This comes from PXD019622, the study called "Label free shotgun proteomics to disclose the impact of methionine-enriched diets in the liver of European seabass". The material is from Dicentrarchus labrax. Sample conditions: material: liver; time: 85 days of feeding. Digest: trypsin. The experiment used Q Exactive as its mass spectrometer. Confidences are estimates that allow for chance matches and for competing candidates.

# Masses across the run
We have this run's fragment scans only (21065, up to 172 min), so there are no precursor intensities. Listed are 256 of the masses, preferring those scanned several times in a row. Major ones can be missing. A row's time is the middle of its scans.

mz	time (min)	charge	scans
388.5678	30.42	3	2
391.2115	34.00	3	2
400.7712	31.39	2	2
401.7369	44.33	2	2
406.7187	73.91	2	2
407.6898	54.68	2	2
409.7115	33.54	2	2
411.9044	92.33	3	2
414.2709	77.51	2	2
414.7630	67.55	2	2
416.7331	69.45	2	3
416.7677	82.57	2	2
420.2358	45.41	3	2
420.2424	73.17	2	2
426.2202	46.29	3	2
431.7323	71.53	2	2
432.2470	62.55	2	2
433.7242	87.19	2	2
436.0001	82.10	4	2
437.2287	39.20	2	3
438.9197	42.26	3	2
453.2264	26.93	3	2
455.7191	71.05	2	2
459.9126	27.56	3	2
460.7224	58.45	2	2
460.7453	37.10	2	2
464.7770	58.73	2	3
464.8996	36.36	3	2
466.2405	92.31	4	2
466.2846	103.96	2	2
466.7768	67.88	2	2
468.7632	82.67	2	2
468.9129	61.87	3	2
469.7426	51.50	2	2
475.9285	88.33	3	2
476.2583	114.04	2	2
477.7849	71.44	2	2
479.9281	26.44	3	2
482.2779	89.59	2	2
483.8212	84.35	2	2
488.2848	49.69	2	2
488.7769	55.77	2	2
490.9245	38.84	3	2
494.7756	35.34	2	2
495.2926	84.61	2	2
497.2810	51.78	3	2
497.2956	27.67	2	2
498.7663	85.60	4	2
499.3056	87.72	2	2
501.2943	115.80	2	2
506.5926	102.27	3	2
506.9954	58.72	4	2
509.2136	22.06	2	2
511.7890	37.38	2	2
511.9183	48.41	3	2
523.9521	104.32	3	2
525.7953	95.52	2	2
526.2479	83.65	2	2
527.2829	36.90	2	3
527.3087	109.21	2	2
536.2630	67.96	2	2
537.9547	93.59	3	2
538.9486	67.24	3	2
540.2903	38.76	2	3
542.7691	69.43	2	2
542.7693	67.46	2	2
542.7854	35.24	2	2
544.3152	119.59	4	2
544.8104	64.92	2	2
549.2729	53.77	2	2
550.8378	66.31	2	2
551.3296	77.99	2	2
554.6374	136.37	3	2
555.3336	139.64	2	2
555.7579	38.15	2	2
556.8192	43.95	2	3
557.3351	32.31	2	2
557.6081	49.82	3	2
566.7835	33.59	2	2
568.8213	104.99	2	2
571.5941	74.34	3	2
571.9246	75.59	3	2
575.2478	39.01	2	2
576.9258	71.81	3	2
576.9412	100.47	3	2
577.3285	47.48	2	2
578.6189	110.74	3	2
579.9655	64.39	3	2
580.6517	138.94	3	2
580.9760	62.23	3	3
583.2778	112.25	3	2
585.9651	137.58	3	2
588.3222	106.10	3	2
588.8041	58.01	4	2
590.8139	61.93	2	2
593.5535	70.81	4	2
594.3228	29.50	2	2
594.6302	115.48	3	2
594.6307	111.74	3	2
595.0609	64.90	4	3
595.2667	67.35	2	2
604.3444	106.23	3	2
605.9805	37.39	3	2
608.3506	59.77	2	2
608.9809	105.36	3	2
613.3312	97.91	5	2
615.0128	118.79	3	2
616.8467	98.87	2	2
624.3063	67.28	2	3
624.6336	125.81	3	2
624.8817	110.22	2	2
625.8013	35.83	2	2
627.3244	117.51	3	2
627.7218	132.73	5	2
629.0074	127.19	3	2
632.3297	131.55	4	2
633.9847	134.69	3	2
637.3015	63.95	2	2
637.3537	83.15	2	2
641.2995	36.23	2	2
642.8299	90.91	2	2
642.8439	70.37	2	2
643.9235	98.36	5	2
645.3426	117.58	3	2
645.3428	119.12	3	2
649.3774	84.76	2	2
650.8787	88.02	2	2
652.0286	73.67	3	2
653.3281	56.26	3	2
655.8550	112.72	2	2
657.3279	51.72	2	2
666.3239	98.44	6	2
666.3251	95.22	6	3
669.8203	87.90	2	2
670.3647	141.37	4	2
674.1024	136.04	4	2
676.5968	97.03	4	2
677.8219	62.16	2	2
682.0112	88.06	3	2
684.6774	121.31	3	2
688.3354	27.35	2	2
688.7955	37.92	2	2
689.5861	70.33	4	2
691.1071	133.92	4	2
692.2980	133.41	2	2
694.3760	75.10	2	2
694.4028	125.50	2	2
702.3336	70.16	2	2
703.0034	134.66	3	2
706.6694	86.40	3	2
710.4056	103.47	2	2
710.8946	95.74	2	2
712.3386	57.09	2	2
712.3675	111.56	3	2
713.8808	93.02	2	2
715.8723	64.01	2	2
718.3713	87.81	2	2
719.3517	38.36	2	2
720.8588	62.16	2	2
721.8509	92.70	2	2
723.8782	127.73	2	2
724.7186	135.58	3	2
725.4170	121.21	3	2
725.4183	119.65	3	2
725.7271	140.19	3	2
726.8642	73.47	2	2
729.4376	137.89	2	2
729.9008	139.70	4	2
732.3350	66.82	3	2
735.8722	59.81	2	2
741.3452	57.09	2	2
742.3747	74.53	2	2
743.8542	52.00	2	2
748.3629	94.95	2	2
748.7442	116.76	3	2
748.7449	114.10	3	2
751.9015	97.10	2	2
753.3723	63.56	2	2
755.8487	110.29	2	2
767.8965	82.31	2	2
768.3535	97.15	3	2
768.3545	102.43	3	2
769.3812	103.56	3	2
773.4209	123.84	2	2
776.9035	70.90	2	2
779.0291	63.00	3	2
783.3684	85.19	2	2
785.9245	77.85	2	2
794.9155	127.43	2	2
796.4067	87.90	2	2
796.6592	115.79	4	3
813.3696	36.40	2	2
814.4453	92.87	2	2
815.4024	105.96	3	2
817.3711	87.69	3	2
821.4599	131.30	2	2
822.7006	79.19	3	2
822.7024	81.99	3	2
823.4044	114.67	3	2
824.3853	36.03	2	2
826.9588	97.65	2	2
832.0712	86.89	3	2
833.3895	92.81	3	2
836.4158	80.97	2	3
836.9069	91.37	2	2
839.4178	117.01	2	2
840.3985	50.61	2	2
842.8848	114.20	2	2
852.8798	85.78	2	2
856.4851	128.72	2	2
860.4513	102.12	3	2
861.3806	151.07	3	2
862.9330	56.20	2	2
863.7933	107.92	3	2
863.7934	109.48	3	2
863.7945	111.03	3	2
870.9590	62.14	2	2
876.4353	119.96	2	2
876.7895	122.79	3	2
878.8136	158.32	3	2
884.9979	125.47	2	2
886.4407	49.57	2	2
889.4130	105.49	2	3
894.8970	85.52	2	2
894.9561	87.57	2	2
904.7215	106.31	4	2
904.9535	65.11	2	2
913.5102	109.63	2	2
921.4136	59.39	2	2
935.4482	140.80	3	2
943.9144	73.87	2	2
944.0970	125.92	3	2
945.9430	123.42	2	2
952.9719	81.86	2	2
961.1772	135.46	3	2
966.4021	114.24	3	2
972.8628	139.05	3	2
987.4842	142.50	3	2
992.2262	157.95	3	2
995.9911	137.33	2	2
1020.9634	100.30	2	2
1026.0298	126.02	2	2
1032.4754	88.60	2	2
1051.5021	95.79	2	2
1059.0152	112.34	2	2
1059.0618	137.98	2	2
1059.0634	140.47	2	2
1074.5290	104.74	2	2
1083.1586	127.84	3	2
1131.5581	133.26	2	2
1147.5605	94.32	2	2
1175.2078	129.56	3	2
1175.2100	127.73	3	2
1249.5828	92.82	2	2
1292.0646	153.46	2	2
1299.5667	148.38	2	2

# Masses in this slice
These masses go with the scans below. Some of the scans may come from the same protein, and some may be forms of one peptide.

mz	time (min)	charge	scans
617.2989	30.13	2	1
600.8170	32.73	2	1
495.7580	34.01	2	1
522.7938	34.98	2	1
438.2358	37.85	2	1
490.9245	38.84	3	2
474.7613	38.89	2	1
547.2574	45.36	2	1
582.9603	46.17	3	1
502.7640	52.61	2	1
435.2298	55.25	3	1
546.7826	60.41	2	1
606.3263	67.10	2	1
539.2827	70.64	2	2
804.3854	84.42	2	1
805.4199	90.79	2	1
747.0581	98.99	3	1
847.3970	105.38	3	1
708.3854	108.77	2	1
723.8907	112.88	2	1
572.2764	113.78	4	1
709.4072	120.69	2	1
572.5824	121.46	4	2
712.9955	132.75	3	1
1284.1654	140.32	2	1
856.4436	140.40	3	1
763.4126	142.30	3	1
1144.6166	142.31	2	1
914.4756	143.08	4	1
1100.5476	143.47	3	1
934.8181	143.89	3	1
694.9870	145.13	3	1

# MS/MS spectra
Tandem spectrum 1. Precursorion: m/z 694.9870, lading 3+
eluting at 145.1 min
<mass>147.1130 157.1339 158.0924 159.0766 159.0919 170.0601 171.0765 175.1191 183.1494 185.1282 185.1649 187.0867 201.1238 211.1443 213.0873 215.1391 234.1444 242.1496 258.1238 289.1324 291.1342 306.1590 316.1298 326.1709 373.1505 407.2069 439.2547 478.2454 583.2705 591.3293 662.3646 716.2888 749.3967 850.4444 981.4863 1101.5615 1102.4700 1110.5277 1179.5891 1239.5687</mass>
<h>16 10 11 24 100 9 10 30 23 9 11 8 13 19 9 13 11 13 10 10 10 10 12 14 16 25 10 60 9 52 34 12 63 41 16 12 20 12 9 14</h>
Top hit: DAWEDVKEEMTSALATMR
Posterior probability: 0.99
Protein: non-specific serine/threonine protein kinase (mapkapk2a, A0A8C4DGK8)
Peaks accounted for: 157.1339 is internal-AL-28; 158.0924 is y1-17; 159.0766 is a2; 159.0919 is imm W; 175.1191 is y1; 185.1282 is internal-AL; 258.1238 is internal-AW; 289.1324 is y2-17; 306.1590 is y2; 316.1298 is internal-WE; 373.1505 is b3; 407.2069 is y3; 478.2454 is y4; 591.3293 is y5; 662.3646 is y6; 716.2888 is b6; 749.3967 is y7; 850.4444 is y8; 981.4863 is y9; 1102.4700 is b9; 1110.5277 is y10; 1239.5687 is y11

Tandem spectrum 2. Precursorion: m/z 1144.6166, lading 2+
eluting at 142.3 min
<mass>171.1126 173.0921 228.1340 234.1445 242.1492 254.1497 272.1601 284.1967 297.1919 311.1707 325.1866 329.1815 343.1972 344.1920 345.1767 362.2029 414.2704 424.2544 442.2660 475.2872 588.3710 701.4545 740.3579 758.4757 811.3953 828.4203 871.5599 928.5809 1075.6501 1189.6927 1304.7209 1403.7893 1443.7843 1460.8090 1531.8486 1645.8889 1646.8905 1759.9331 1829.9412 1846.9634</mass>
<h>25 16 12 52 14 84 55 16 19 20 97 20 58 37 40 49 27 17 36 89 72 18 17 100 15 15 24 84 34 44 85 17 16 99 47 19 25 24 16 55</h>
Top hit: GLTAVSNNAGVDNFGLGLLLQSK
Posterior probability: 0.99
Protein: Succinyl-CoA:3-ketoacid-coenzyme A transferase (oxct1a, A0A8C4H571)
Peaks accounted for: 171.1126 is b2; 173.0921 is internal-TA; 228.1340 is internal-AGV; 234.1445 is y2; 242.1492 is internal-LQ; 254.1497 is b3-18; 272.1601 is b3; 284.1967 is internal-LGL; 311.1707 is internal-LQS-18; 325.1866 is b4-18; 329.1815 is internal-LQS; 343.1972 is b4; 344.1920 is y3-18; 345.1767 is y3-17; 362.2029 is y3; 414.2704 is a5; 424.2544 is b5-18; 442.2660 is b5; 475.2872 is y4; 588.3710 is y5; 701.4545 is y6; 740.3579 is b8-17; 758.4757 is y7; 811.3953 is b9-17; 828.4203 is b9; 871.5599 is y8; 928.5809 is y9; 1075.6501 is y10; 1189.6927 is y11; 1304.7209 is y12; 1403.7893 is y13; 1443.7843 is y14-17; 1460.8090 is y14; 1531.8486 is y15; 1645.8889 is y16; 1646.8905 is y16 isotope; 1759.9331 is y17; 1829.9412 is y18-17; 1846.9634 is y18

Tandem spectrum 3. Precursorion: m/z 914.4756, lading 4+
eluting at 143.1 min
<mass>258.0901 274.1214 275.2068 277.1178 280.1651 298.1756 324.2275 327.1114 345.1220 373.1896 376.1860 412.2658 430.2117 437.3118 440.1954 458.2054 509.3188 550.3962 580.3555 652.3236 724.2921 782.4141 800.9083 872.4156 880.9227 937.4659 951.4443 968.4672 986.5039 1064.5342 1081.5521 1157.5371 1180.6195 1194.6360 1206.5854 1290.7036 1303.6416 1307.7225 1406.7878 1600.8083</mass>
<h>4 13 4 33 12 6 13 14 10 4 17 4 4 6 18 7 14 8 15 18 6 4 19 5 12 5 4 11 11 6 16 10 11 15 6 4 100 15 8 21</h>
Top hit: ILPLLTENQDGLVFEVIC(cam)PSIPGYGFSDAPHKK
Posterior probability: 0.99
Protein: Epoxide hydrolase (ephx5, A0A8C4D8I4)
Peaks accounted for: 258.0901 is internal-C(cam)P; 274.1214 is internal-IC(cam); 275.2068 is y2; 277.1178 is internal-FE; 280.1651 is internal-PSI-18; 298.1756 is internal-PSI; 324.2275 is b3; 327.1114 is internal-C(cam)PS-18; 345.1220 is internal-C(cam)PS; 373.1896 is internal-VIC(cam); 376.1860 is internal-VFE; 412.2658 is y3; 437.3118 is b4; 458.2054 is internal-IC(cam)PS; 509.3188 is y4; 550.3962 is b5; 580.3555 is y5; 652.3236 is y12^2+; 782.4141 is y7; 800.9083 is y15^2+; 872.4156 is y16-17^2+; 880.9227 is y16^2+; 937.4659 is y17^2+; 986.5039 is y9; 1194.6360 is b11; 1206.5854 is y11; 1290.7036 is b12-17; 1303.6416 is y12; 1307.7225 is b12; 1406.7878 is b13; 1600.8083 is y15

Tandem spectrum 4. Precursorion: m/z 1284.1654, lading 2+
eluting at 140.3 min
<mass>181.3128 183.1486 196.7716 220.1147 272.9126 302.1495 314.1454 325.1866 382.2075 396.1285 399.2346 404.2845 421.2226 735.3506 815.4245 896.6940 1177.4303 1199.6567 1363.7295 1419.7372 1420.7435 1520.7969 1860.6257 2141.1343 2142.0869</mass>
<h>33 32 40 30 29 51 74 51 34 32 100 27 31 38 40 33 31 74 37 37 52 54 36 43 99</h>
Top hit: AGGAGIPGFFTATGYGTLIQEGGSPIK
Posterior probability: 0.60
Protein: Succinyl-CoA:3-ketoacid-coenzyme A transferase (oxct1a, A0A8C4H571), if the peptide is right
Peaks accounted for: 302.1495 is internal-PGF; 314.1454 is b5; 325.1866 is internal-GIPG; 815.4245 is y8; 1199.6567 is y12; 1419.7372 is y14; 1420.7435 is y14 isotope; 1520.7969 is y15

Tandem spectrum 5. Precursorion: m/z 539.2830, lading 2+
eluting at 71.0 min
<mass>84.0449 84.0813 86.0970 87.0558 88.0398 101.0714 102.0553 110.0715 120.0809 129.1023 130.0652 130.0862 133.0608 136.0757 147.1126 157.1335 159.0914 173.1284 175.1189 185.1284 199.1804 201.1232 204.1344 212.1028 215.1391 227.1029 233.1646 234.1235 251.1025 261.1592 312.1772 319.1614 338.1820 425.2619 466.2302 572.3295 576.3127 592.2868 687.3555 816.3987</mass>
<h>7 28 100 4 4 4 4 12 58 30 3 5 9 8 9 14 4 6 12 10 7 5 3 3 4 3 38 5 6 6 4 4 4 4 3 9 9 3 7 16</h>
Top hit: not identified

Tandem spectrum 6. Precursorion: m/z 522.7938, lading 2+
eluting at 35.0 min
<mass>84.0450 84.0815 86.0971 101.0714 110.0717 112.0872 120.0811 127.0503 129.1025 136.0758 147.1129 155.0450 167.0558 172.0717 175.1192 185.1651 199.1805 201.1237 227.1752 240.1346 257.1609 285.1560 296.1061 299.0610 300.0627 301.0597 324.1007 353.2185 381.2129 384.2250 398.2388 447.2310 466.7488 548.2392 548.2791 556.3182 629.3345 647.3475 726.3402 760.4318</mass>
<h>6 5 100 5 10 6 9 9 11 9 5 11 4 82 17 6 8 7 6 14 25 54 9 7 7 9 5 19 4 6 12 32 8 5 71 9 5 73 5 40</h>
Top hit: GNILVTGTNR
Posterior probability: 0.99
Protein: C-factor (zgc:158868, A0A8P4FXY7)
Peaks accounted for: 86.0971 is imm L/I; 112.0872 is imm R-17; 155.0450 is b2-17; 172.0717 is b2; 175.1192 is y1; 199.1805 is internal-IL-28; 201.1237 is internal-VT; 227.1752 is internal-IL; 257.1609 is a3; 285.1560 is b3; 381.2129 is b4-17; 398.2388 is b4; 447.2310 is y4; 548.2791 is y5; 629.3345 is y6-18; 647.3475 is y6; 760.4318 is y7

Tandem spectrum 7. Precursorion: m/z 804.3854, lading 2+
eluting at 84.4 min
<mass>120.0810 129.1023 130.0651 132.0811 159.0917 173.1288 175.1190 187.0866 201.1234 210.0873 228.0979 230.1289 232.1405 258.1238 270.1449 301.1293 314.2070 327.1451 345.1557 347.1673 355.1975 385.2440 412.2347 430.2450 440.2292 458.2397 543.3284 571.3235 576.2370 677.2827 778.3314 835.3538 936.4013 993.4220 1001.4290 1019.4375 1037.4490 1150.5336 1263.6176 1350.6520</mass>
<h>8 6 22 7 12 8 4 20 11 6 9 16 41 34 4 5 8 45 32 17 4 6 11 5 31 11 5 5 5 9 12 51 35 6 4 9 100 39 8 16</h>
Top hit: not identified

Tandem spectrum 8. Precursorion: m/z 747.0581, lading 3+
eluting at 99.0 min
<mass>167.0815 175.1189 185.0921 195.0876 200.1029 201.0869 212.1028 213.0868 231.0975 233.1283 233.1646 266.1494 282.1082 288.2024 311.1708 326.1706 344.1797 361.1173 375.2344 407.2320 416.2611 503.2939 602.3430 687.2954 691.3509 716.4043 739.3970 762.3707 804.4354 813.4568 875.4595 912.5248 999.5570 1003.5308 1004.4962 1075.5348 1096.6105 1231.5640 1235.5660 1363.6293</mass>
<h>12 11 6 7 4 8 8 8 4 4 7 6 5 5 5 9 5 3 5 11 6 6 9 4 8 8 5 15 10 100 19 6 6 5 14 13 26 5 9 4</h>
Top hit: ETLLGSGVAEADPSVPNVQVTR
Posterior probability: 0.90
Protein: Rho GDP-dissociation inhibitor 1 (A0A8P4G2K6)
Peaks accounted for: 167.0815 is internal-PS-18; 175.1189 is y1; 185.0921 is internal-PS; 201.0869 is internal-AE; 212.1028 is internal-PN; 213.0868 is b2-18; 231.0975 is b2; 311.1708 is internal-VPN; 326.1706 is b3-18; 344.1797 is b3; 375.2344 is y3; 407.2320 is y7^2+; 503.2939 is y4; 716.4043 is y6; 739.3970 is b8-18; 813.4568 is y7; 912.5248 is y8; 999.5570 is y9; 1096.6105 is y10
Probably co-isolated: GHPLGATGLAQC(cam)AELC(cam)WQLR/3 at m/z 746.70, with 195.0876 is b2; 288.2024 is y2; 416.2611 is y3; 602.3430 is y4; 691.3509 is b8; 762.3707 is y5; 804.4354 is b9; 875.4595 is y6; 1003.5308 is b11; 1004.4962 is y7; 1075.5348 is y8; 1235.5660 is y9; 1363.6293 is y10

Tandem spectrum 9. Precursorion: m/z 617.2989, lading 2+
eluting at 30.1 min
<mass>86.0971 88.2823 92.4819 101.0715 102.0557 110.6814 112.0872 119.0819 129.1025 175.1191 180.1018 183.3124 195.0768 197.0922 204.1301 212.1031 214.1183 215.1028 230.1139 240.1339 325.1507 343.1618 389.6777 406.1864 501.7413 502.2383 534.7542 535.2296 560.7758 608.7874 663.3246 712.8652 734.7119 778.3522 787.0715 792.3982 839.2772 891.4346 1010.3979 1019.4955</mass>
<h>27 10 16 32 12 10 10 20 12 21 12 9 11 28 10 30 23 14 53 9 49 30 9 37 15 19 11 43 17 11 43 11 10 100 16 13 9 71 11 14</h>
Top hit: (ac)-ATQIDKEAC(cam)R
Posterior probability: 0.99
Protein: Coactosin-like protein (cotl1, A0A8C4HEA3)
Peaks accounted for: 86.0971 is imm L/I; 101.0715 is imm Q; 102.0557 is imm E; 112.0872 is imm R-17; 175.1191 is y1; 197.0922 is b2-18; 212.1031 is internal-TQ-18; 215.1028 is b2; 230.1139 is internal-TQ; 325.1507 is b3-18; 343.1618 is b3; 389.6777 is y6^2+; 406.1864 is y3; 501.7413 is y8-17^2+; 535.2296 is y4; 560.7758 is y9^2+; 608.7874 is precursor-17^2+; 663.3246 is y5; 778.3522 is y6; 891.4346 is y7; 1019.4955 is y8

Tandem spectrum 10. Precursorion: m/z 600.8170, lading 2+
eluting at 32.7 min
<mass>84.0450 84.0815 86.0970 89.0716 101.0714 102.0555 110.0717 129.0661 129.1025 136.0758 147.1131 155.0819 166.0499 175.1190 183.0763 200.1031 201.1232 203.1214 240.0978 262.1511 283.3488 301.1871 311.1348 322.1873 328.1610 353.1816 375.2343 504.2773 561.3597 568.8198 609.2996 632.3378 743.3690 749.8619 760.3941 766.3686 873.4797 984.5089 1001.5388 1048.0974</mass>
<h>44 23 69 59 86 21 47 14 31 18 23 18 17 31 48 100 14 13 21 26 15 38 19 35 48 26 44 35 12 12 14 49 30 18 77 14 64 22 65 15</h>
Top hit: AQQLQQELSR
Posterior probability: 0.90
Protein: CDK5 regulatory subunit associated protein 3 (cdk5rap3, A0A8C4IG65)
Peaks accounted for: 84.0450 is imm E-18; 86.0970 is imm L/I; 101.0714 is imm Q; 102.0555 is imm E; 175.1190 is y1; 183.0763 is b2-17; 200.1031 is b2; 201.1232 is internal-LS; 262.1511 is y2; 311.1348 is b3-17; 328.1610 is b3; 375.2343 is y3; 504.2773 is y4; 632.3378 is y5; 743.3690 is y6-17; 760.3941 is y6; 873.4797 is y7; 984.5089 is y8-17; 1001.5388 is y8

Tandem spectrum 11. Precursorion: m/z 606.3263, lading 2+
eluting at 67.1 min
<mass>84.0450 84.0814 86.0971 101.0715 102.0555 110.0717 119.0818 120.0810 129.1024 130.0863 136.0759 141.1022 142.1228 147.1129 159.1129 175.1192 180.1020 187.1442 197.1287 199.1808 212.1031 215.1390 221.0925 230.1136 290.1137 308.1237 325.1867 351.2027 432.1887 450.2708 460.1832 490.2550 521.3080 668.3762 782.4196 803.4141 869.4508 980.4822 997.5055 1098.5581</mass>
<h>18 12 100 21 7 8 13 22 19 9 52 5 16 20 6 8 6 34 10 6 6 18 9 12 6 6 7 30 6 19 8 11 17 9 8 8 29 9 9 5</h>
Top hit: ITQSNFAVGFK
Posterior probability: 0.99
Protein: Non-selective voltage-gated ion channel VDAC1 (A0A8C4ED46)
Peaks accounted for: 84.0450 is imm Q-17; 84.0814 is imm K-17; 86.0971 is imm L/I; 101.0715 is imm Q; 120.0810 is imm F; 129.1024 is y1-18; 130.0863 is y1-17; 147.1129 is y1; 187.1442 is a2; 197.1287 is b2-18; 212.1031 is internal-TQ-18; 215.1390 is b2; 230.1136 is internal-TQ; 325.1867 is b3-18; 351.2027 is y3; 450.2708 is y4; 490.2550 is y9-18^2+; 521.3080 is y5; 668.3762 is y6; 782.4196 is y7; 869.4508 is y8; 980.4822 is y9-17; 997.5055 is y9; 1098.5581 is y10

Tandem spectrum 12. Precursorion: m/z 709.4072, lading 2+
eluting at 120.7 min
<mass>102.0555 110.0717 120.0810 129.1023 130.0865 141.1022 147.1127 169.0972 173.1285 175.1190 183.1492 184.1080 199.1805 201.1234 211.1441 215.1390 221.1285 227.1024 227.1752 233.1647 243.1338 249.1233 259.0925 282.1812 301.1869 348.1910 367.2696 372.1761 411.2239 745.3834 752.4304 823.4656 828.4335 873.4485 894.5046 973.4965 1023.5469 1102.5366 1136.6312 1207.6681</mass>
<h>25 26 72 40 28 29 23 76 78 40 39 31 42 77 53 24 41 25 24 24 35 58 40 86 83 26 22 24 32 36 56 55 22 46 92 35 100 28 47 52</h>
Top hit: LPALEAAYTSILR
Posterior probability: 0.99
Protein: GTP cyclohydrolase 1 (GCH1, E6ZHP6)
Peaks accounted for: 102.0555 is imm E; 175.1190 is y1; 183.1492 is a2; 211.1441 is b2; 282.1812 is b3; 411.2239 is internal-PALE; 752.4304 is y6; 823.4656 is y7; 894.5046 is y8; 1023.5469 is y9; 1136.6312 is y10; 1207.6681 is y11

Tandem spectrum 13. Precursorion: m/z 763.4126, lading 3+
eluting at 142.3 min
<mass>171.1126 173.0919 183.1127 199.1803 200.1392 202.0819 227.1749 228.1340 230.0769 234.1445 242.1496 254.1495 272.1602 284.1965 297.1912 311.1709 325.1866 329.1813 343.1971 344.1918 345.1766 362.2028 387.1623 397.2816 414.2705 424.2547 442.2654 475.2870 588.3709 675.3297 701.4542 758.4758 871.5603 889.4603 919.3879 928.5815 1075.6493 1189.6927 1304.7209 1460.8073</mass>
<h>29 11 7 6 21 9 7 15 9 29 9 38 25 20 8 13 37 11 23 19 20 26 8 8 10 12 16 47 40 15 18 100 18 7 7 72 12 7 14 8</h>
The same neutral mass as scan 2, in a different charge state and at about the same time. Recurring here: that scan's y6, y7, y8, y9, y10, y11, y12 and y14.
Top hit: GLTAVSNNAGVDNFGLGLLLQSK
Posterior probability: 0.99
Protein: Succinyl-CoA:3-ketoacid-coenzyme A transferase (oxct1a, A0A8C4H571)
Peaks accounted for: 171.1126 is b2; 173.0919 is y3-17^2+; 199.1803 is internal-LL-28; 202.0819 is internal-SN; 227.1749 is internal-LL; 228.1340 is internal-AGV; 230.0769 is internal-DN; 234.1445 is y2; 242.1496 is internal-LQ; 254.1495 is b3-18; 272.1602 is b3; 284.1965 is internal-LGL; 311.1709 is internal-LQS-18; 325.1866 is b4-18; 329.1813 is internal-LQS; 343.1971 is b4; 344.1918 is y3-18; 345.1766 is y3-17; 362.2028 is y3; 387.1623 is internal-SNNA; 397.2816 is internal-LGLL; 414.2705 is a5; 424.2547 is b5-18; 442.2654 is b5; 475.2870 is y4; 588.3709 is y5; 701.4542 is y6; 758.4758 is y7; 871.5603 is y8; 928.5815 is y9; 1075.6493 is y10; 1189.6927 is y11; 1304.7209 is y12; 1460.8073 is y14

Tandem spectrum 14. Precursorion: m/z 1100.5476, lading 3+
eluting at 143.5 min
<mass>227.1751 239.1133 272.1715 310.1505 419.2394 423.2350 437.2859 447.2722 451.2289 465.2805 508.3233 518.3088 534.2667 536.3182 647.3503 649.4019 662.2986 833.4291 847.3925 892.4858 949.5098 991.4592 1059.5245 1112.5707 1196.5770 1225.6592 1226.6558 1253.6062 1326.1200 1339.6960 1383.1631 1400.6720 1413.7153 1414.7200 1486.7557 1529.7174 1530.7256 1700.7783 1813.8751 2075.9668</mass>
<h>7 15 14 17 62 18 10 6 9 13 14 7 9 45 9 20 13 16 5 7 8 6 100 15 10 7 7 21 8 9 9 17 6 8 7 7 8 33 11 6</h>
Top hit: LLTHALGGEGYLNFIGNEFGHPEWLDFPR
Posterior probability: 0.99
Protein: 1,4-alpha-glucan branching enzyme (gbe1b, A0A8C4IFB1)
Peaks accounted for: 227.1751 is b2; 239.1133 is internal-TH; 272.1715 is y2; 310.1505 is internal-THA; 419.2394 is y3; 423.2350 is internal-LTHA; 437.2859 is a4; 447.2722 is b4-18; 465.2805 is b4; 508.3233 is a5; 518.3088 is b5-18; 534.2667 is y4; 536.3182 is b5; 647.3503 is y5; 649.4019 is b6; 833.4291 is y6; 892.4858 is b9; 949.5098 is b10; 1059.5245 is y8; 1112.5707 is b11; 1196.5770 is y9; 1225.6592 is b12; 1226.6558 is b12 isotope; 1253.6062 is y10; 1326.1200 is y23^2+; 1339.6960 is b13; 1400.6720 is y11; 1486.7557 is b14; 1529.7174 is y12; 1530.7256 is y12 isotope; 1700.7783 is y14; 1813.8751 is y15

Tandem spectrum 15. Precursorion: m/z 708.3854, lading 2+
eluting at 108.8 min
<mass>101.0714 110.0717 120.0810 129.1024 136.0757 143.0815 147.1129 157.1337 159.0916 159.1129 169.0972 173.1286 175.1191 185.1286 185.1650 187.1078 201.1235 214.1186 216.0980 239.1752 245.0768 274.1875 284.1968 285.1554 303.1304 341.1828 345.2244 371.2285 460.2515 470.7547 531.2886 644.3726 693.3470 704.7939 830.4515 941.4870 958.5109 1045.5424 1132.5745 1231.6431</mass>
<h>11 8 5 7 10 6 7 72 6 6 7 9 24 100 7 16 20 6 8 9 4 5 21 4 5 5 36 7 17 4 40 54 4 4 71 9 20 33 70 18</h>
Top hit: ALVSSQWLADAVR
Posterior probability: 0.99
Protein: Sulfurtransferase (A0A8C4DVB8)
Peaks accounted for: 101.0714 is imm Q; 157.1337 is a2; 159.0916 is imm W; 159.1129 is internal-VS-28; 169.0972 is internal-VS-18; 175.1191 is y1; 185.1286 is b2; 187.1078 is internal-VS; 216.0980 is internal-SQ; 274.1875 is y2; 284.1968 is b3; 303.1304 is internal-SSQ; 345.2244 is y3; 371.2285 is b4; 460.2515 is y4; 470.7547 is y8-18^2+; 531.2886 is y5; 644.3726 is y6; 830.4515 is y7; 941.4870 is y8-17; 958.5109 is y8; 1045.5424 is y9; 1132.5745 is y10; 1231.6431 is y11

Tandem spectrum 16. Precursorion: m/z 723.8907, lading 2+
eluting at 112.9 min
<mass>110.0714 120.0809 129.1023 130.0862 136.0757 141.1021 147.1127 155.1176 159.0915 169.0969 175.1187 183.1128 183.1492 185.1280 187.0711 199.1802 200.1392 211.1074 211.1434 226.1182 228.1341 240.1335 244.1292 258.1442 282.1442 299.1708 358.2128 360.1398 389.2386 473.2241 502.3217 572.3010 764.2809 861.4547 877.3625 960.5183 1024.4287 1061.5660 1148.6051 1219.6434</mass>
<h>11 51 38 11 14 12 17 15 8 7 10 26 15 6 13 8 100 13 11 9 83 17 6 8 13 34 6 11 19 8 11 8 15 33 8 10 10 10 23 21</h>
Top hit: NLASTVTEEILEK
Posterior probability: 0.99
Protein: Synaptotagmin binding cytoplasmic RNA interacting protein (A0A8C4D9Y9)
Peaks accounted for: 129.1023 is y1-18; 130.0862 is y1-17; 147.1127 is y1; 185.1280 is internal-LA; 200.1392 is a2; 211.1074 is b2-17; 228.1341 is b2; 258.1442 is y2-18; 282.1442 is b3-17; 299.1708 is b3; 360.1398 is internal-TEE; 389.2386 is y3; 473.2241 is internal-TEEI; 502.3217 is y4; 861.4547 is y7; 960.5183 is y8; 1061.5660 is y9; 1148.6051 is y10; 1219.6434 is y11

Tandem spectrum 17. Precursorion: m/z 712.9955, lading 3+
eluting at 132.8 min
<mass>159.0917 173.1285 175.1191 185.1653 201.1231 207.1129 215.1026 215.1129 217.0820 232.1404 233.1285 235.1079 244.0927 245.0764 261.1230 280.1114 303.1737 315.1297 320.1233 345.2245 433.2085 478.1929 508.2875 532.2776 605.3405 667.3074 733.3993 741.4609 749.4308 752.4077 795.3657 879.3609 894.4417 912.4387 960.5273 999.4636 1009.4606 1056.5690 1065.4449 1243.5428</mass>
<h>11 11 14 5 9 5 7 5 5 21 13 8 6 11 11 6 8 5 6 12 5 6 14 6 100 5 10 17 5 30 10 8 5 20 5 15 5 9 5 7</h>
Top hit: YAQDFGLVDESC(cam)FPYIGR
Posterior probability: 0.99
Protein: Dipeptidyl peptidase 1 (A0A8C4NQH2)
Peaks accounted for: 175.1191 is y1; 207.1129 is a2; 215.1026 is internal-VD; 215.1129 is y2-17; 217.0820 is internal-ES; 232.1404 is y2; 233.1285 is internal-PY-28; 235.1079 is b2; 244.0927 is internal-QD; 245.0764 is internal-DE; 261.1230 is internal-PY; 303.1737 is y5^2+; 315.1297 is internal-AQD; 320.1233 is internal-DFG; 345.2245 is y3; 433.2085 is internal-DFGL; 478.1929 is b4; 508.2875 is y4; 605.3405 is y5; 752.4077 is y6; 795.3657 is b7; 894.4417 is b8; 912.4387 is y7; 999.4636 is y8; 1009.4606 is b9; 1243.5428 is y10

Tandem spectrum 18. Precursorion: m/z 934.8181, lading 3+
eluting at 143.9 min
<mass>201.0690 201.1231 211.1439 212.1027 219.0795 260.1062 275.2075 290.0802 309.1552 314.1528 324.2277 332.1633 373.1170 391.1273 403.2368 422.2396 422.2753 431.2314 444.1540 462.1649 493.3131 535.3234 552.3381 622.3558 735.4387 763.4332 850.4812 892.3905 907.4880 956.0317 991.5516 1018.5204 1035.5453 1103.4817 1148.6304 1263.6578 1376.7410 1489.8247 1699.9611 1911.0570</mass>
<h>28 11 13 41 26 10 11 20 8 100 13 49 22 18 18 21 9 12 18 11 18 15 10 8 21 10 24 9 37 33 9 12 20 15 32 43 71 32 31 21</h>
Top hit: MSLVC(cam)ETAPNPLILDLQGDLEAFKK
Posterior probability: 0.99
Protein: Rho GDP-dissociation inhibitor 1 (A0A8P4G2K6)
Peaks accounted for: 201.0690 is b2-18; 201.1231 is internal-SL; 211.1439 is internal-PL; 212.1027 is internal-PN; 219.0795 is b2; 260.1062 is internal-VC(cam); 275.2075 is y2; 290.0802 is internal-C(cam)E; 309.1552 is internal-PNP; 314.1528 is b3-18; 324.2277 is internal-PLI; 332.1633 is b3; 373.1170 is internal-C(cam)ET-18; 391.1273 is internal-C(cam)ET; 403.2368 is a4; 422.2396 is internal-PNPL; 422.2753 is y3; 431.2314 is b4; 462.1649 is internal-C(cam)ETA; 493.3131 is y4; 535.3234 is internal-PNPLI; 552.3381 is internal-PLILD; 622.3558 is y5; 735.4387 is y6; 892.3905 is b8; 907.4880 is y8; 956.0317 is y17^2+; 991.5516 is y18^2+; 1018.5204 is y9-17; 1035.5453 is y9; 1103.4817 is b10; 1148.6304 is y10; 1263.6578 is y11; 1376.7410 is y12; 1489.8247 is y13; 1699.9611 is y15; 1911.0570 is y17

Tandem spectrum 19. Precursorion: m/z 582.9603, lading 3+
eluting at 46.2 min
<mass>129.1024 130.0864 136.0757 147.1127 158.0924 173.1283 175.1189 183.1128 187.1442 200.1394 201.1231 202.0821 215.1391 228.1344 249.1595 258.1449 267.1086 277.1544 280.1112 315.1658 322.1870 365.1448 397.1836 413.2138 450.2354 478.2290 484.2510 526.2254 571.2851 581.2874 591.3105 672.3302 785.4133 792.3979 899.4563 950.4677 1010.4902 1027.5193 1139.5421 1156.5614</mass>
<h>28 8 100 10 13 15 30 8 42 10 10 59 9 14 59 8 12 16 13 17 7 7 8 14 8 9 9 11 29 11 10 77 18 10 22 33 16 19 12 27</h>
Top hit: IYSNIEQNITSAHEK
Posterior probability: 0.99
Protein: THO complex subunit 7 (THOC7, E6ZFZ2)
Peaks accounted for: 129.1024 is y1-18; 130.0864 is y1-17; 136.0757 is imm Y; 147.1127 is y1; 187.1442 is internal-IT-28; 200.1394 is internal-NI-28; 202.0821 is internal-SN; 215.1391 is internal-IT; 228.1344 is internal-NI; 249.1595 is a2; 258.1449 is y2-18; 267.1086 is internal-HE; 277.1544 is b2; 315.1658 is internal-SNI; 365.1448 is internal-YSN; 397.1836 is internal-TSAH; 413.2138 is y3; 450.2354 is y8^2+; 478.2290 is b4; 484.2510 is y4; 571.2851 is y5; 591.3105 is b5; 672.3302 is y6; 785.4133 is y7; 899.4563 is y8; 1010.4902 is y9-17; 1027.5193 is y9; 1156.5614 is y10

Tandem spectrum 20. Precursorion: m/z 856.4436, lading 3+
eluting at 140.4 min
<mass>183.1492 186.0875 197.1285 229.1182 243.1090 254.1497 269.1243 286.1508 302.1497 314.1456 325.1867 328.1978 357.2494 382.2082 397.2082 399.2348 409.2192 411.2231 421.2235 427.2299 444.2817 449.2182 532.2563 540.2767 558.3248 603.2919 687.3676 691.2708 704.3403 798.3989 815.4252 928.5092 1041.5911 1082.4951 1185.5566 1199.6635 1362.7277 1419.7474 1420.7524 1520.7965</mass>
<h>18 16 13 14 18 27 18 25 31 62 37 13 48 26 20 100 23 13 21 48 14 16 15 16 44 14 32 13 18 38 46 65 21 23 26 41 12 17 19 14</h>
Top hit: AGGAGIPGFFTATGYGTLIQEGGSPIK
Posterior probability: 0.99
Protein: Succinyl-CoA:3-ketoacid-coenzyme A transferase (oxct1a, A0A8C4H571)
Peaks accounted for: 186.0875 is b3; 243.1090 is internal-GGAG; 286.1508 is a5; 302.1497 is internal-PGF; 314.1456 is b5; 325.1867 is internal-GIPG; 357.2494 is y3; 399.2348 is a6; 409.2192 is b6-18; 427.2299 is b6; 444.2817 is y4; 449.2182 is internal-PGFF; 558.3248 is y6; 687.3676 is y7; 798.3989 is y8-17; 815.4252 is y8; 928.5092 is y9; 1041.5911 is y10; 1199.6635 is y12; 1362.7277 is y13; 1419.7474 is y14; 1420.7524 is y14 isotope; 1520.7965 is y15

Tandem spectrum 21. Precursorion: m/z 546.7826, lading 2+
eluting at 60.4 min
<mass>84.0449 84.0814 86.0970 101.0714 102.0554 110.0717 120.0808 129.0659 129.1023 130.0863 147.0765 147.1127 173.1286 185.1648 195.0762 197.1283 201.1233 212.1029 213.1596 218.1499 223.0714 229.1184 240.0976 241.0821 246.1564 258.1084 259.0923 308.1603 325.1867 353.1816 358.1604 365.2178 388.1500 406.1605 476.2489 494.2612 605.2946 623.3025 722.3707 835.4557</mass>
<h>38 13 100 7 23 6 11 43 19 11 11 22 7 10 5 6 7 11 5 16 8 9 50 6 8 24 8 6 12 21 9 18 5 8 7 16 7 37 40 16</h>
Top hit: EQIVEEFAK
Posterior probability: 0.99
Protein: Synaptotagmin binding cytoplasmic RNA interacting protein (A0A8C4D9Y9)
Peaks accounted for: 84.0449 is imm E-18; 84.0814 is imm K-17; 86.0970 is imm L/I; 101.0714 is imm Q; 102.0554 is a1; 120.0808 is imm F; 129.1023 is y1-18; 130.0863 is y1-17; 147.1127 is y1; 185.1648 is internal-IV-28; 201.1233 is y2-17; 213.1596 is internal-IV; 218.1499 is y2; 229.1184 is internal-VE; 240.0976 is b2-18; 241.0821 is b2-17; 258.1084 is b2; 259.0923 is internal-EE; 353.1816 is b3-18; 358.1604 is internal-VEE; 365.2178 is y3; 388.1500 is internal-EEF-18; 406.1605 is internal-EEF; 476.2489 is y4-18; 494.2612 is y4; 605.2946 is y5-18; 623.3025 is y5; 722.3707 is y6; 835.4557 is y7

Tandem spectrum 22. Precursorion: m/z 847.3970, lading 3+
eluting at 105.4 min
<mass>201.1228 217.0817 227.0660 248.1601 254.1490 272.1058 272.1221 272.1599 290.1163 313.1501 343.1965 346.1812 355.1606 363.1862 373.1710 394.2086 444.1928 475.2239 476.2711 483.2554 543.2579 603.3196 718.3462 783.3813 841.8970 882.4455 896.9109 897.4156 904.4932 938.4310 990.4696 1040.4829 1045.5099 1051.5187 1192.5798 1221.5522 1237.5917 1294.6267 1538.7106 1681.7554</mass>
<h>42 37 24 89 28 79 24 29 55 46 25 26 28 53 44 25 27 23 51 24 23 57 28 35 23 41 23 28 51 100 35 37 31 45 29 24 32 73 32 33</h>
Top hit: VGDTVEEFHC(cam)NNSFSDLIIDTK
Posterior probability: 0.90
Protein: GTP cyclohydrolase 1 (GCH1, E6ZHP6)
Peaks accounted for: 248.1601 is y2; 272.1221 is b3; 355.1606 is b4-18; 363.1862 is y3; 373.1710 is b4; 476.2711 is y4; 896.9109 is y15-18^2+; 897.4156 is y15-17^2+; 904.4932 is y8
Probably co-isolated: MSAATVAVQGSGWGWLGYDKENGR/3 at m/z 847.40, with 290.1163 is b3; 346.1812 is y3; 475.2239 is y4; 603.3196 is y5; 718.3462 is y6; 938.4310 is y8; 1051.5187 is y9; 1237.5917 is y10

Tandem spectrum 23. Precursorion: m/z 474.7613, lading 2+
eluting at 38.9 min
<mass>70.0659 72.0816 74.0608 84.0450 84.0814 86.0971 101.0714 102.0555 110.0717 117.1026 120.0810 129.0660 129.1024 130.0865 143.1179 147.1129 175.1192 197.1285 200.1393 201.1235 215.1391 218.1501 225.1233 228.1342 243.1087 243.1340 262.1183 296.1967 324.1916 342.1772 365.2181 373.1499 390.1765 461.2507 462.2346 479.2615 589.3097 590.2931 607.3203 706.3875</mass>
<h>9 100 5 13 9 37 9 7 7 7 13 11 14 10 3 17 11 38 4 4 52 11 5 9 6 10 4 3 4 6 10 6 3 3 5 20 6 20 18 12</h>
Top hit: EIVQNFAK
Posterior probability: 0.99
Protein: Coactosin-like protein (cotl1, A0A8C4HEA3)
Peaks accounted for: 72.0816 is imm V; 84.0450 is imm E-18; 84.0814 is imm K-17; 86.0971 is imm L/I; 101.0714 is imm Q; 102.0555 is a1; 120.0810 is imm F; 129.1024 is y1-18; 130.0865 is y1-17; 147.1129 is y1; 200.1393 is y2-18; 201.1235 is y2-17; 215.1391 is a2; 218.1501 is y2; 225.1233 is b2-18; 228.1342 is internal-VQ; 243.1087 is internal-QN; 243.1340 is b2; 262.1183 is internal-NF; 324.1916 is b3-18; 342.1772 is internal-VQN; 365.2181 is y3; 390.1765 is internal-QNF; 461.2507 is y4-18; 462.2346 is y4-17; 479.2615 is y4; 590.2931 is y5-17; 607.3203 is y5; 706.3875 is y6

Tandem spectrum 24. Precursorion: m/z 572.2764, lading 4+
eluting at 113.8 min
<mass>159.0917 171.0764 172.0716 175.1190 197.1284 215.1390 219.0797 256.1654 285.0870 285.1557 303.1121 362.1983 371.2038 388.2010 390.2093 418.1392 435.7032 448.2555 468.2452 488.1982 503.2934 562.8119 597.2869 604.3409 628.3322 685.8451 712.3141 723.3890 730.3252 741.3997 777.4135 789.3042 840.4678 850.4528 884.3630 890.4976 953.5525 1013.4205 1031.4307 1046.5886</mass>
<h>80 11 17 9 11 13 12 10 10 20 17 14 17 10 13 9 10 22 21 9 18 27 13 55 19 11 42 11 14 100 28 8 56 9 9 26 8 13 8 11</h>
Top hit: ELKDEDWDMGNIVHTLTNR
Posterior probability: 0.99
Protein: 1,4-alpha-glucan branching enzyme (gbe1b, A0A8C4IFB1)
Peaks accounted for: 159.0917 is imm W; 172.0716 is internal-GN; 175.1190 is y1; 215.1390 is a2; 285.1557 is internal-GNI; 303.1121 is internal-MGN; 362.1983 is y6-18^2+; 371.2038 is y6^2+; 390.2093 is y3; 418.1392 is internal-DMGN; 468.2452 is b4-18; 488.1982 is internal-KDED; 503.2934 is y4; 562.8119 is y10^2+; 597.2869 is b5-18; 604.3409 is y5; 628.3322 is y11^2+; 685.8451 is y12^2+; 712.3141 is b6-18; 723.3890 is y6-18; 730.3252 is b6; 741.3997 is y6; 840.4678 is y7; 953.5525 is y8; 1013.4205 is b8-18; 1031.4307 is b8

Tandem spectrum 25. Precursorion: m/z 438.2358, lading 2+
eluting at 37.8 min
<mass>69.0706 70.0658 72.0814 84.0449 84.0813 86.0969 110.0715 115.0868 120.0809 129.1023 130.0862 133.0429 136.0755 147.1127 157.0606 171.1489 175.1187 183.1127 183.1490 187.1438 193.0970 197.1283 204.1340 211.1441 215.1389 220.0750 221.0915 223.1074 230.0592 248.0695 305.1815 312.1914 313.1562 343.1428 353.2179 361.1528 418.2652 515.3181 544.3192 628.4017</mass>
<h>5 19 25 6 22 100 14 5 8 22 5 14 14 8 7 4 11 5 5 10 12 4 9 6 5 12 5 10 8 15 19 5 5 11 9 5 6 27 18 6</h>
Top hit: C(cam)SLPLTGK
Posterior probability: 0.99
Protein: Succinyl-CoA:3-ketoacid-coenzyme A transferase (oxct1a, A0A8C4H571)
Peaks accounted for: 70.0658 is imm P; 84.0813 is imm K-17; 86.0969 is imm L/I; 129.1023 is y1-18; 130.0862 is y1-17; 133.0429 is a1; 147.1127 is y1; 183.1490 is internal-LP-28; 187.1438 is internal-LT-28; 197.1283 is internal-LT-18; 204.1340 is y2; 211.1441 is internal-LP; 215.1389 is internal-LT; 220.0750 is a2; 230.0592 is b2-18; 248.0695 is b2; 305.1815 is y3; 312.1914 is internal-PLT; 343.1428 is b3-18; 361.1528 is b3; 418.2652 is y4; 515.3181 is y5; 628.4017 is y6

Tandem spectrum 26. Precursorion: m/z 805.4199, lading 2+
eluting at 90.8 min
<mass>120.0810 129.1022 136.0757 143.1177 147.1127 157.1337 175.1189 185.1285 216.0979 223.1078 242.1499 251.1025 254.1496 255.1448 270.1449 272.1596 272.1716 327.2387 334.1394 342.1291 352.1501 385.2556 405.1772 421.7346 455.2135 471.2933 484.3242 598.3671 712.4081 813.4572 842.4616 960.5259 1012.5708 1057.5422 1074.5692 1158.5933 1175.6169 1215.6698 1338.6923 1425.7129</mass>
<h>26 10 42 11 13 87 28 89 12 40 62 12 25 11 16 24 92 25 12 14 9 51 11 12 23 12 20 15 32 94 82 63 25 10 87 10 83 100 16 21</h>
Top hit: IASYTNFTNNVLPR
Posterior probability: 0.99
Protein: 1,4-alpha-glucan branching enzyme (gbe1b, A0A8C4IFB1)
Peaks accounted for: 120.0810 is imm F; 136.0757 is imm Y; 157.1337 is a2; 175.1189 is y1; 185.1285 is b2; 216.0979 is internal-TN; 223.1078 is internal-SY-28; 251.1025 is internal-SY; 254.1496 is b3-18; 255.1448 is y2-17; 272.1596 is b3; 272.1716 is y2; 334.1394 is internal-SYT-18; 352.1501 is internal-SYT; 385.2556 is y3; 484.3242 is y4; 598.3671 is y5; 712.4081 is y6; 813.4572 is y7; 960.5259 is y8; 1057.5422 is y9-17; 1074.5692 is y9; 1158.5933 is y10-17; 1175.6169 is y10; 1425.7129 is y12

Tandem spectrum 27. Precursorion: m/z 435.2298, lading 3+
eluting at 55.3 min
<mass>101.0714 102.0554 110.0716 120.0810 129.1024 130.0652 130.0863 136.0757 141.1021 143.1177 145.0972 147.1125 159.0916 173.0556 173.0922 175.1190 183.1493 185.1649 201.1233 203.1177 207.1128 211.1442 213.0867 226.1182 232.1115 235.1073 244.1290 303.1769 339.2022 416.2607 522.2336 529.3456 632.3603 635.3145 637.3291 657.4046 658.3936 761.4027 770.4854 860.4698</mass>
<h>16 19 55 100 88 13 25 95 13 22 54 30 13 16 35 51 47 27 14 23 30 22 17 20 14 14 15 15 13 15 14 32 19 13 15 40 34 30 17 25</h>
Top hit: DGVTAVEDEIKK
Posterior probability: 0.90
Protein: non-specific serine/threonine protein kinase (bmp2k, A0A8P4JXK1)
Peaks accounted for: 102.0554 is imm E; 129.1024 is y1-18; 130.0863 is y1-17; 147.1125 is y1; 173.0556 is b2; 244.1290 is a3; 632.3603 is y5; 761.4027 is y6; 860.4698 is y7

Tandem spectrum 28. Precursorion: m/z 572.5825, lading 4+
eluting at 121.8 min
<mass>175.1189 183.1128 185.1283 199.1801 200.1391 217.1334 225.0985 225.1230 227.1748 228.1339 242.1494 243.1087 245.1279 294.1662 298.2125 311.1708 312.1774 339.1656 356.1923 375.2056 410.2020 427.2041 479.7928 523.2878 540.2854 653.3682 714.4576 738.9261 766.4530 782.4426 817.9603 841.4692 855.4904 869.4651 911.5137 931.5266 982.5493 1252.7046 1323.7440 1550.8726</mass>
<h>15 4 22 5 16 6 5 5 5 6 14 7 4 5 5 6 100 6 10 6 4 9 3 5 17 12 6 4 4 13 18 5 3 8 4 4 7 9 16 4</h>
Top hit: LALQNIASMVRPGGILIIDHR
Posterior probability: 0.99
Protein: Glycine N-methyltransferase (gnmt, A0A8P4JUS2)
Peaks accounted for: 175.1189 is y1; 185.1283 is b2; 199.1801 is internal-IL-28; 200.1391 is internal-NI-28; 227.1748 is internal-IL; 228.1339 is internal-NI; 242.1494 is internal-LQ; 243.1087 is internal-QN; 294.1662 is y2-18; 298.2125 is b3; 312.1774 is y2; 356.1923 is internal-LQN; 427.2041 is y3; 523.2878 is b5-17; 540.2854 is y4; 653.3682 is y5; 738.9261 is y13^2+; 766.4530 is y6; 782.4426 is y14^2+; 931.5266 is y17^2+

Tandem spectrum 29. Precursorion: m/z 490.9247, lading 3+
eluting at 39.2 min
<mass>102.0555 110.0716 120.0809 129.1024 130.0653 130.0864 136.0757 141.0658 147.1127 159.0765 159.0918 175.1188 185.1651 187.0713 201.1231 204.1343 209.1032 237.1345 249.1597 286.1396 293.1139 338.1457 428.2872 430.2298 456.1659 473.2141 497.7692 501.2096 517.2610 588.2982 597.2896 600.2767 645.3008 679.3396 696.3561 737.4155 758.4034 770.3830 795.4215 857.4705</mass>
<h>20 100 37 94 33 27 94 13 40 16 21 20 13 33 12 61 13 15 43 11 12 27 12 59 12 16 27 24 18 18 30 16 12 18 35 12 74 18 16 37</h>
Top hit: IYEAHVGIASPEGK
Posterior probability: 0.99
Protein: 1,4-alpha-glucan branching enzyme (gbe1b, A0A8C4IFB1)
Peaks accounted for: 102.0555 is imm E; 110.0716 is imm H; 129.1024 is y1-18; 130.0864 is y1-17; 136.0757 is imm Y; 141.0658 is internal-AS-18; 147.1127 is y1; 159.0765 is internal-AS; 187.0713 is internal-EG; 204.1343 is y2; 209.1032 is internal-AH; 237.1345 is internal-HV; 249.1597 is a2; 286.1396 is y6-17^2+; 293.1139 is internal-YE; 338.1457 is internal-EAH; 430.2298 is y4; 497.7692 is y10^2+; 501.2096 is internal-YEAH; 517.2610 is y5; 588.2982 is y6; 679.3396 is y13^2+; 758.4034 is y8; 770.3830 is b7; 857.4705 is y9

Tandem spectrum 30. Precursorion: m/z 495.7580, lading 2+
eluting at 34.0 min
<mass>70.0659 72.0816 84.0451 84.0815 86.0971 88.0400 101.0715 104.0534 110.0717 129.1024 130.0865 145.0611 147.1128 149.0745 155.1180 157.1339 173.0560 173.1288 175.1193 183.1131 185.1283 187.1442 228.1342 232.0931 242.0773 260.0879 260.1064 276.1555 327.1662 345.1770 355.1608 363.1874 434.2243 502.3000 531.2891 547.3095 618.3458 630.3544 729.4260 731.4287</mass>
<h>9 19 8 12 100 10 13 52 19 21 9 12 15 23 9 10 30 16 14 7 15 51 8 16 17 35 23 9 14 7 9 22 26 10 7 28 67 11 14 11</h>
Top hit: DGSIAIASEK
Posterior probability: 0.99
Protein: Succinyl-CoA:3-ketoacid-coenzyme A transferase (oxct1a, A0A8C4H571)
Peaks accounted for: 84.0451 is imm E-18; 84.0815 is imm K-17; 86.0971 is imm L/I; 88.0400 is a1; 129.1024 is y1-18; 130.0865 is y1-17; 145.0611 is a2; 147.1128 is y1; 157.1339 is internal-IA-28; 173.0560 is b2; 185.1283 is internal-IA; 232.0931 is a3; 242.0773 is b3-18; 260.0879 is b3; 276.1555 is y2; 345.1770 is y3-18; 355.1608 is b4-18; 363.1874 is y3; 434.2243 is y4; 547.3095 is y5; 618.3458 is y6; 731.4287 is y7

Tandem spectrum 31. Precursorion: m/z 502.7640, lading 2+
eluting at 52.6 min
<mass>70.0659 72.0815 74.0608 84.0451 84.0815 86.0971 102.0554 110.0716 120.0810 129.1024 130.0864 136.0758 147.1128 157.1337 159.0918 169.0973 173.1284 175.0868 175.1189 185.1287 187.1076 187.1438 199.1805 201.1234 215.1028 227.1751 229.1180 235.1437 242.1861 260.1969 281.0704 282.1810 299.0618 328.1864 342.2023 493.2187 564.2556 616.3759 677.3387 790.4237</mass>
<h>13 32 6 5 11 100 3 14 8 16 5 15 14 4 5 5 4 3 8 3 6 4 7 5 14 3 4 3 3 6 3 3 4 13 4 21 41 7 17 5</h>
Top hit: VDLLAGC(cam)TR
Posterior probability: 0.99
Protein: CDK5 regulatory subunit associated protein 3 (cdk5rap3, A0A8C4IG65)
Peaks accounted for: 72.0815 is imm V; 74.0608 is imm T; 86.0971 is imm L/I; 157.1337 is internal-LA-28; 175.1189 is y1; 185.1287 is internal-LA; 187.1076 is a2; 199.1805 is internal-LL-28; 201.1234 is internal-DL-28; 215.1028 is b2; 227.1751 is internal-LL; 229.1180 is internal-DL; 328.1864 is b3; 342.2023 is internal-DLL; 493.2187 is y4; 564.2556 is y5; 677.3387 is y6; 790.4237 is y7

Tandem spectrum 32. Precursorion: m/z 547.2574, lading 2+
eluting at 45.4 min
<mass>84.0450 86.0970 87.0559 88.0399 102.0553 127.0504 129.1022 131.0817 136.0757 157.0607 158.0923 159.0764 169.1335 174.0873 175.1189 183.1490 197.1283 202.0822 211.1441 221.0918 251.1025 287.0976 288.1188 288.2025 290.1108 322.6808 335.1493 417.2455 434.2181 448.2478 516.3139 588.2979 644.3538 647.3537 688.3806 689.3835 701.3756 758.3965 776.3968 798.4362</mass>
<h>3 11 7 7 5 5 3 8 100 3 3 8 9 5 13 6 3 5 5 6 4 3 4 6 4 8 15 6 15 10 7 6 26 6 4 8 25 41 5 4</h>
Top hit: GDYGGPLVC(cam)R
Posterior probability: 0.99
Protein: Peptidase S1 domain-containing protein (LOC127357031, A0A8P4PWG6)
Peaks accounted for: 86.0970 is imm L/I; 88.0399 is imm D; 136.0757 is imm Y; 158.0923 is y1-17; 175.1189 is y1; 183.1490 is internal-PL-28; 211.1441 is internal-PL; 221.0918 is internal-YG; 322.6808 is y5^2+; 335.1493 is y2; 434.2181 is y3; 644.3538 is y5; 701.3756 is y6; 758.3965 is y7

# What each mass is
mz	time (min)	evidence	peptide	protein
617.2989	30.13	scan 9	(ac)-ATQIDKEAC(cam)R	cotl1
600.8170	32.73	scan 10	AQQLQQELSR	cdk5rap3
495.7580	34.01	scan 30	DGSIAIASEK	oxct1a
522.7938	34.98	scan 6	GNILVTGTNR	C-factor (A0A8P4FXY7)
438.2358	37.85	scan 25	C(cam)SLPLTGK	oxct1a
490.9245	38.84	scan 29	IYEAHVGIASPEGK	gbe1b
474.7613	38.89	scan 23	EIVQNFAK	cotl1
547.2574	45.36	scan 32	GDYGGPLVC(cam)R	Peptidase S1 domain-containing protein (A0A8P4PWG6)
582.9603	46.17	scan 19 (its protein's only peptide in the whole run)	IYSNIEQNITSAHEK	THOC7 (rests on one peptide)
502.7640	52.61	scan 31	VDLLAGC(cam)TR	cdk5rap3
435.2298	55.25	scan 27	DGVTAVEDEIKK	bmp2k
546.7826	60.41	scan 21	EQIVEEFAK	Synaptotagmin binding cytoplasmic RNA interacting protein (A0A8C4D9Y9)
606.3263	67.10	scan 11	ITQSNFAVGFK	Non-selective voltage-gated ion channel VDAC1 (A0A8C4ED46)
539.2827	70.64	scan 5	no label	-
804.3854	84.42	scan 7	no label	-
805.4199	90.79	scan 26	IASYTNFTNNVLPR	gbe1b
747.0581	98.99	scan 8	ETLLGSGVAEADPSVPNVQVTR	Rho GDP-dissociation inhibitor 1 (A0A8P4G2K6)
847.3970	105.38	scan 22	VGDTVEEFHC(cam)NNSFSDLIIDTK	GCH1
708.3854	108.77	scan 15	ALVSSQWLADAVR	Sulfurtransferase (A0A8C4DVB8)
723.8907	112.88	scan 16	NLASTVTEEILEK	Synaptotagmin binding cytoplasmic RNA interacting protein (A0A8C4D9Y9)
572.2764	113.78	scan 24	ELKDEDWDMGNIVHTLTNR	gbe1b
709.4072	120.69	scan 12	LPALEAAYTSILR	GCH1
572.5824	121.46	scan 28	LALQNIASMVRPGGILIIDHR	gnmt
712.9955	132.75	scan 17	YAQDFGLVDESC(cam)FPYIGR	Dipeptidyl peptidase 1 (A0A8C4NQH2)
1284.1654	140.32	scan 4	AGGAGIPGFFTATGYGTLIQEGGSPIK (uncertain)	oxct1a, if the peptide is right
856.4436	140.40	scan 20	AGGAGIPGFFTATGYGTLIQEGGSPIK	oxct1a
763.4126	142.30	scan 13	GLTAVSNNAGVDNFGLGLLLQSK	oxct1a
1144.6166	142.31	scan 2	GLTAVSNNAGVDNFGLGLLLQSK	oxct1a
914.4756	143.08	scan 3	ILPLLTENQDGLVFEVIC(cam)PSIPGYGFSDAPHKK	ephx5
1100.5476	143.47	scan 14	LLTHALGGEGYLNFIGNEFGHPEWLDFPR	gbe1b
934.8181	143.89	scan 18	MSLVC(cam)ETAPNPLILDLQGDLEAFKK	Rho GDP-dissociation inhibitor 1 (A0A8P4G2K6)
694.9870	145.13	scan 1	DAWEDVKEEMTSALATMR	mapkapk2a

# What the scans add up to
- Scans 2, 13, 20, 25 and 30: 4 peptides of Succinyl-CoA:3-ketoacid-coenzyme A transferase (oxct1a, A0A8C4H571). These scans cover residues 96-118, 159-185, 189-198 and 468-475 of its 530 residues. Scan 4 may belong here too.
- Scans 8 and 18: 2 peptides of Rho GDP-dissociation inhibitor 1 (A0A8P4G2K6). These scans cover residues 95-141 of its 246 residues.
- Scans 9 and 23: 2 peptides of Coactosin-like protein (cotl1, A0A8C4HEA3). These scans cover residues 2-11 and 103-110 of its 142 residues.
- Scans 10 and 31: 2 peptides of CDK5 regulatory subunit associated protein 3 (cdk5rap3, A0A8C4IG65). These scans cover residues 136-145 and 469-477 of its 508 residues.
- Scans 12 and 22: 2 peptides of GTP cyclohydrolase 1 (GCH1, E6ZHP6). These scans cover residues 9-30 and 52-64 of its 235 residues.
- Scans 14, 24, 26 and 29: 4 peptides of 1,4-alpha-glucan branching enzyme (gbe1b, A0A8C4IFB1). These scans cover residues 184-211, 434-452 and 510-538 of its 689 residues.
- Scans 16 and 21: 2 peptides of Synaptotagmin binding cytoplasmic RNA interacting protein (A0A8C4D9Y9). These scans cover residues 273-281 and 360-372 of its 569 residues.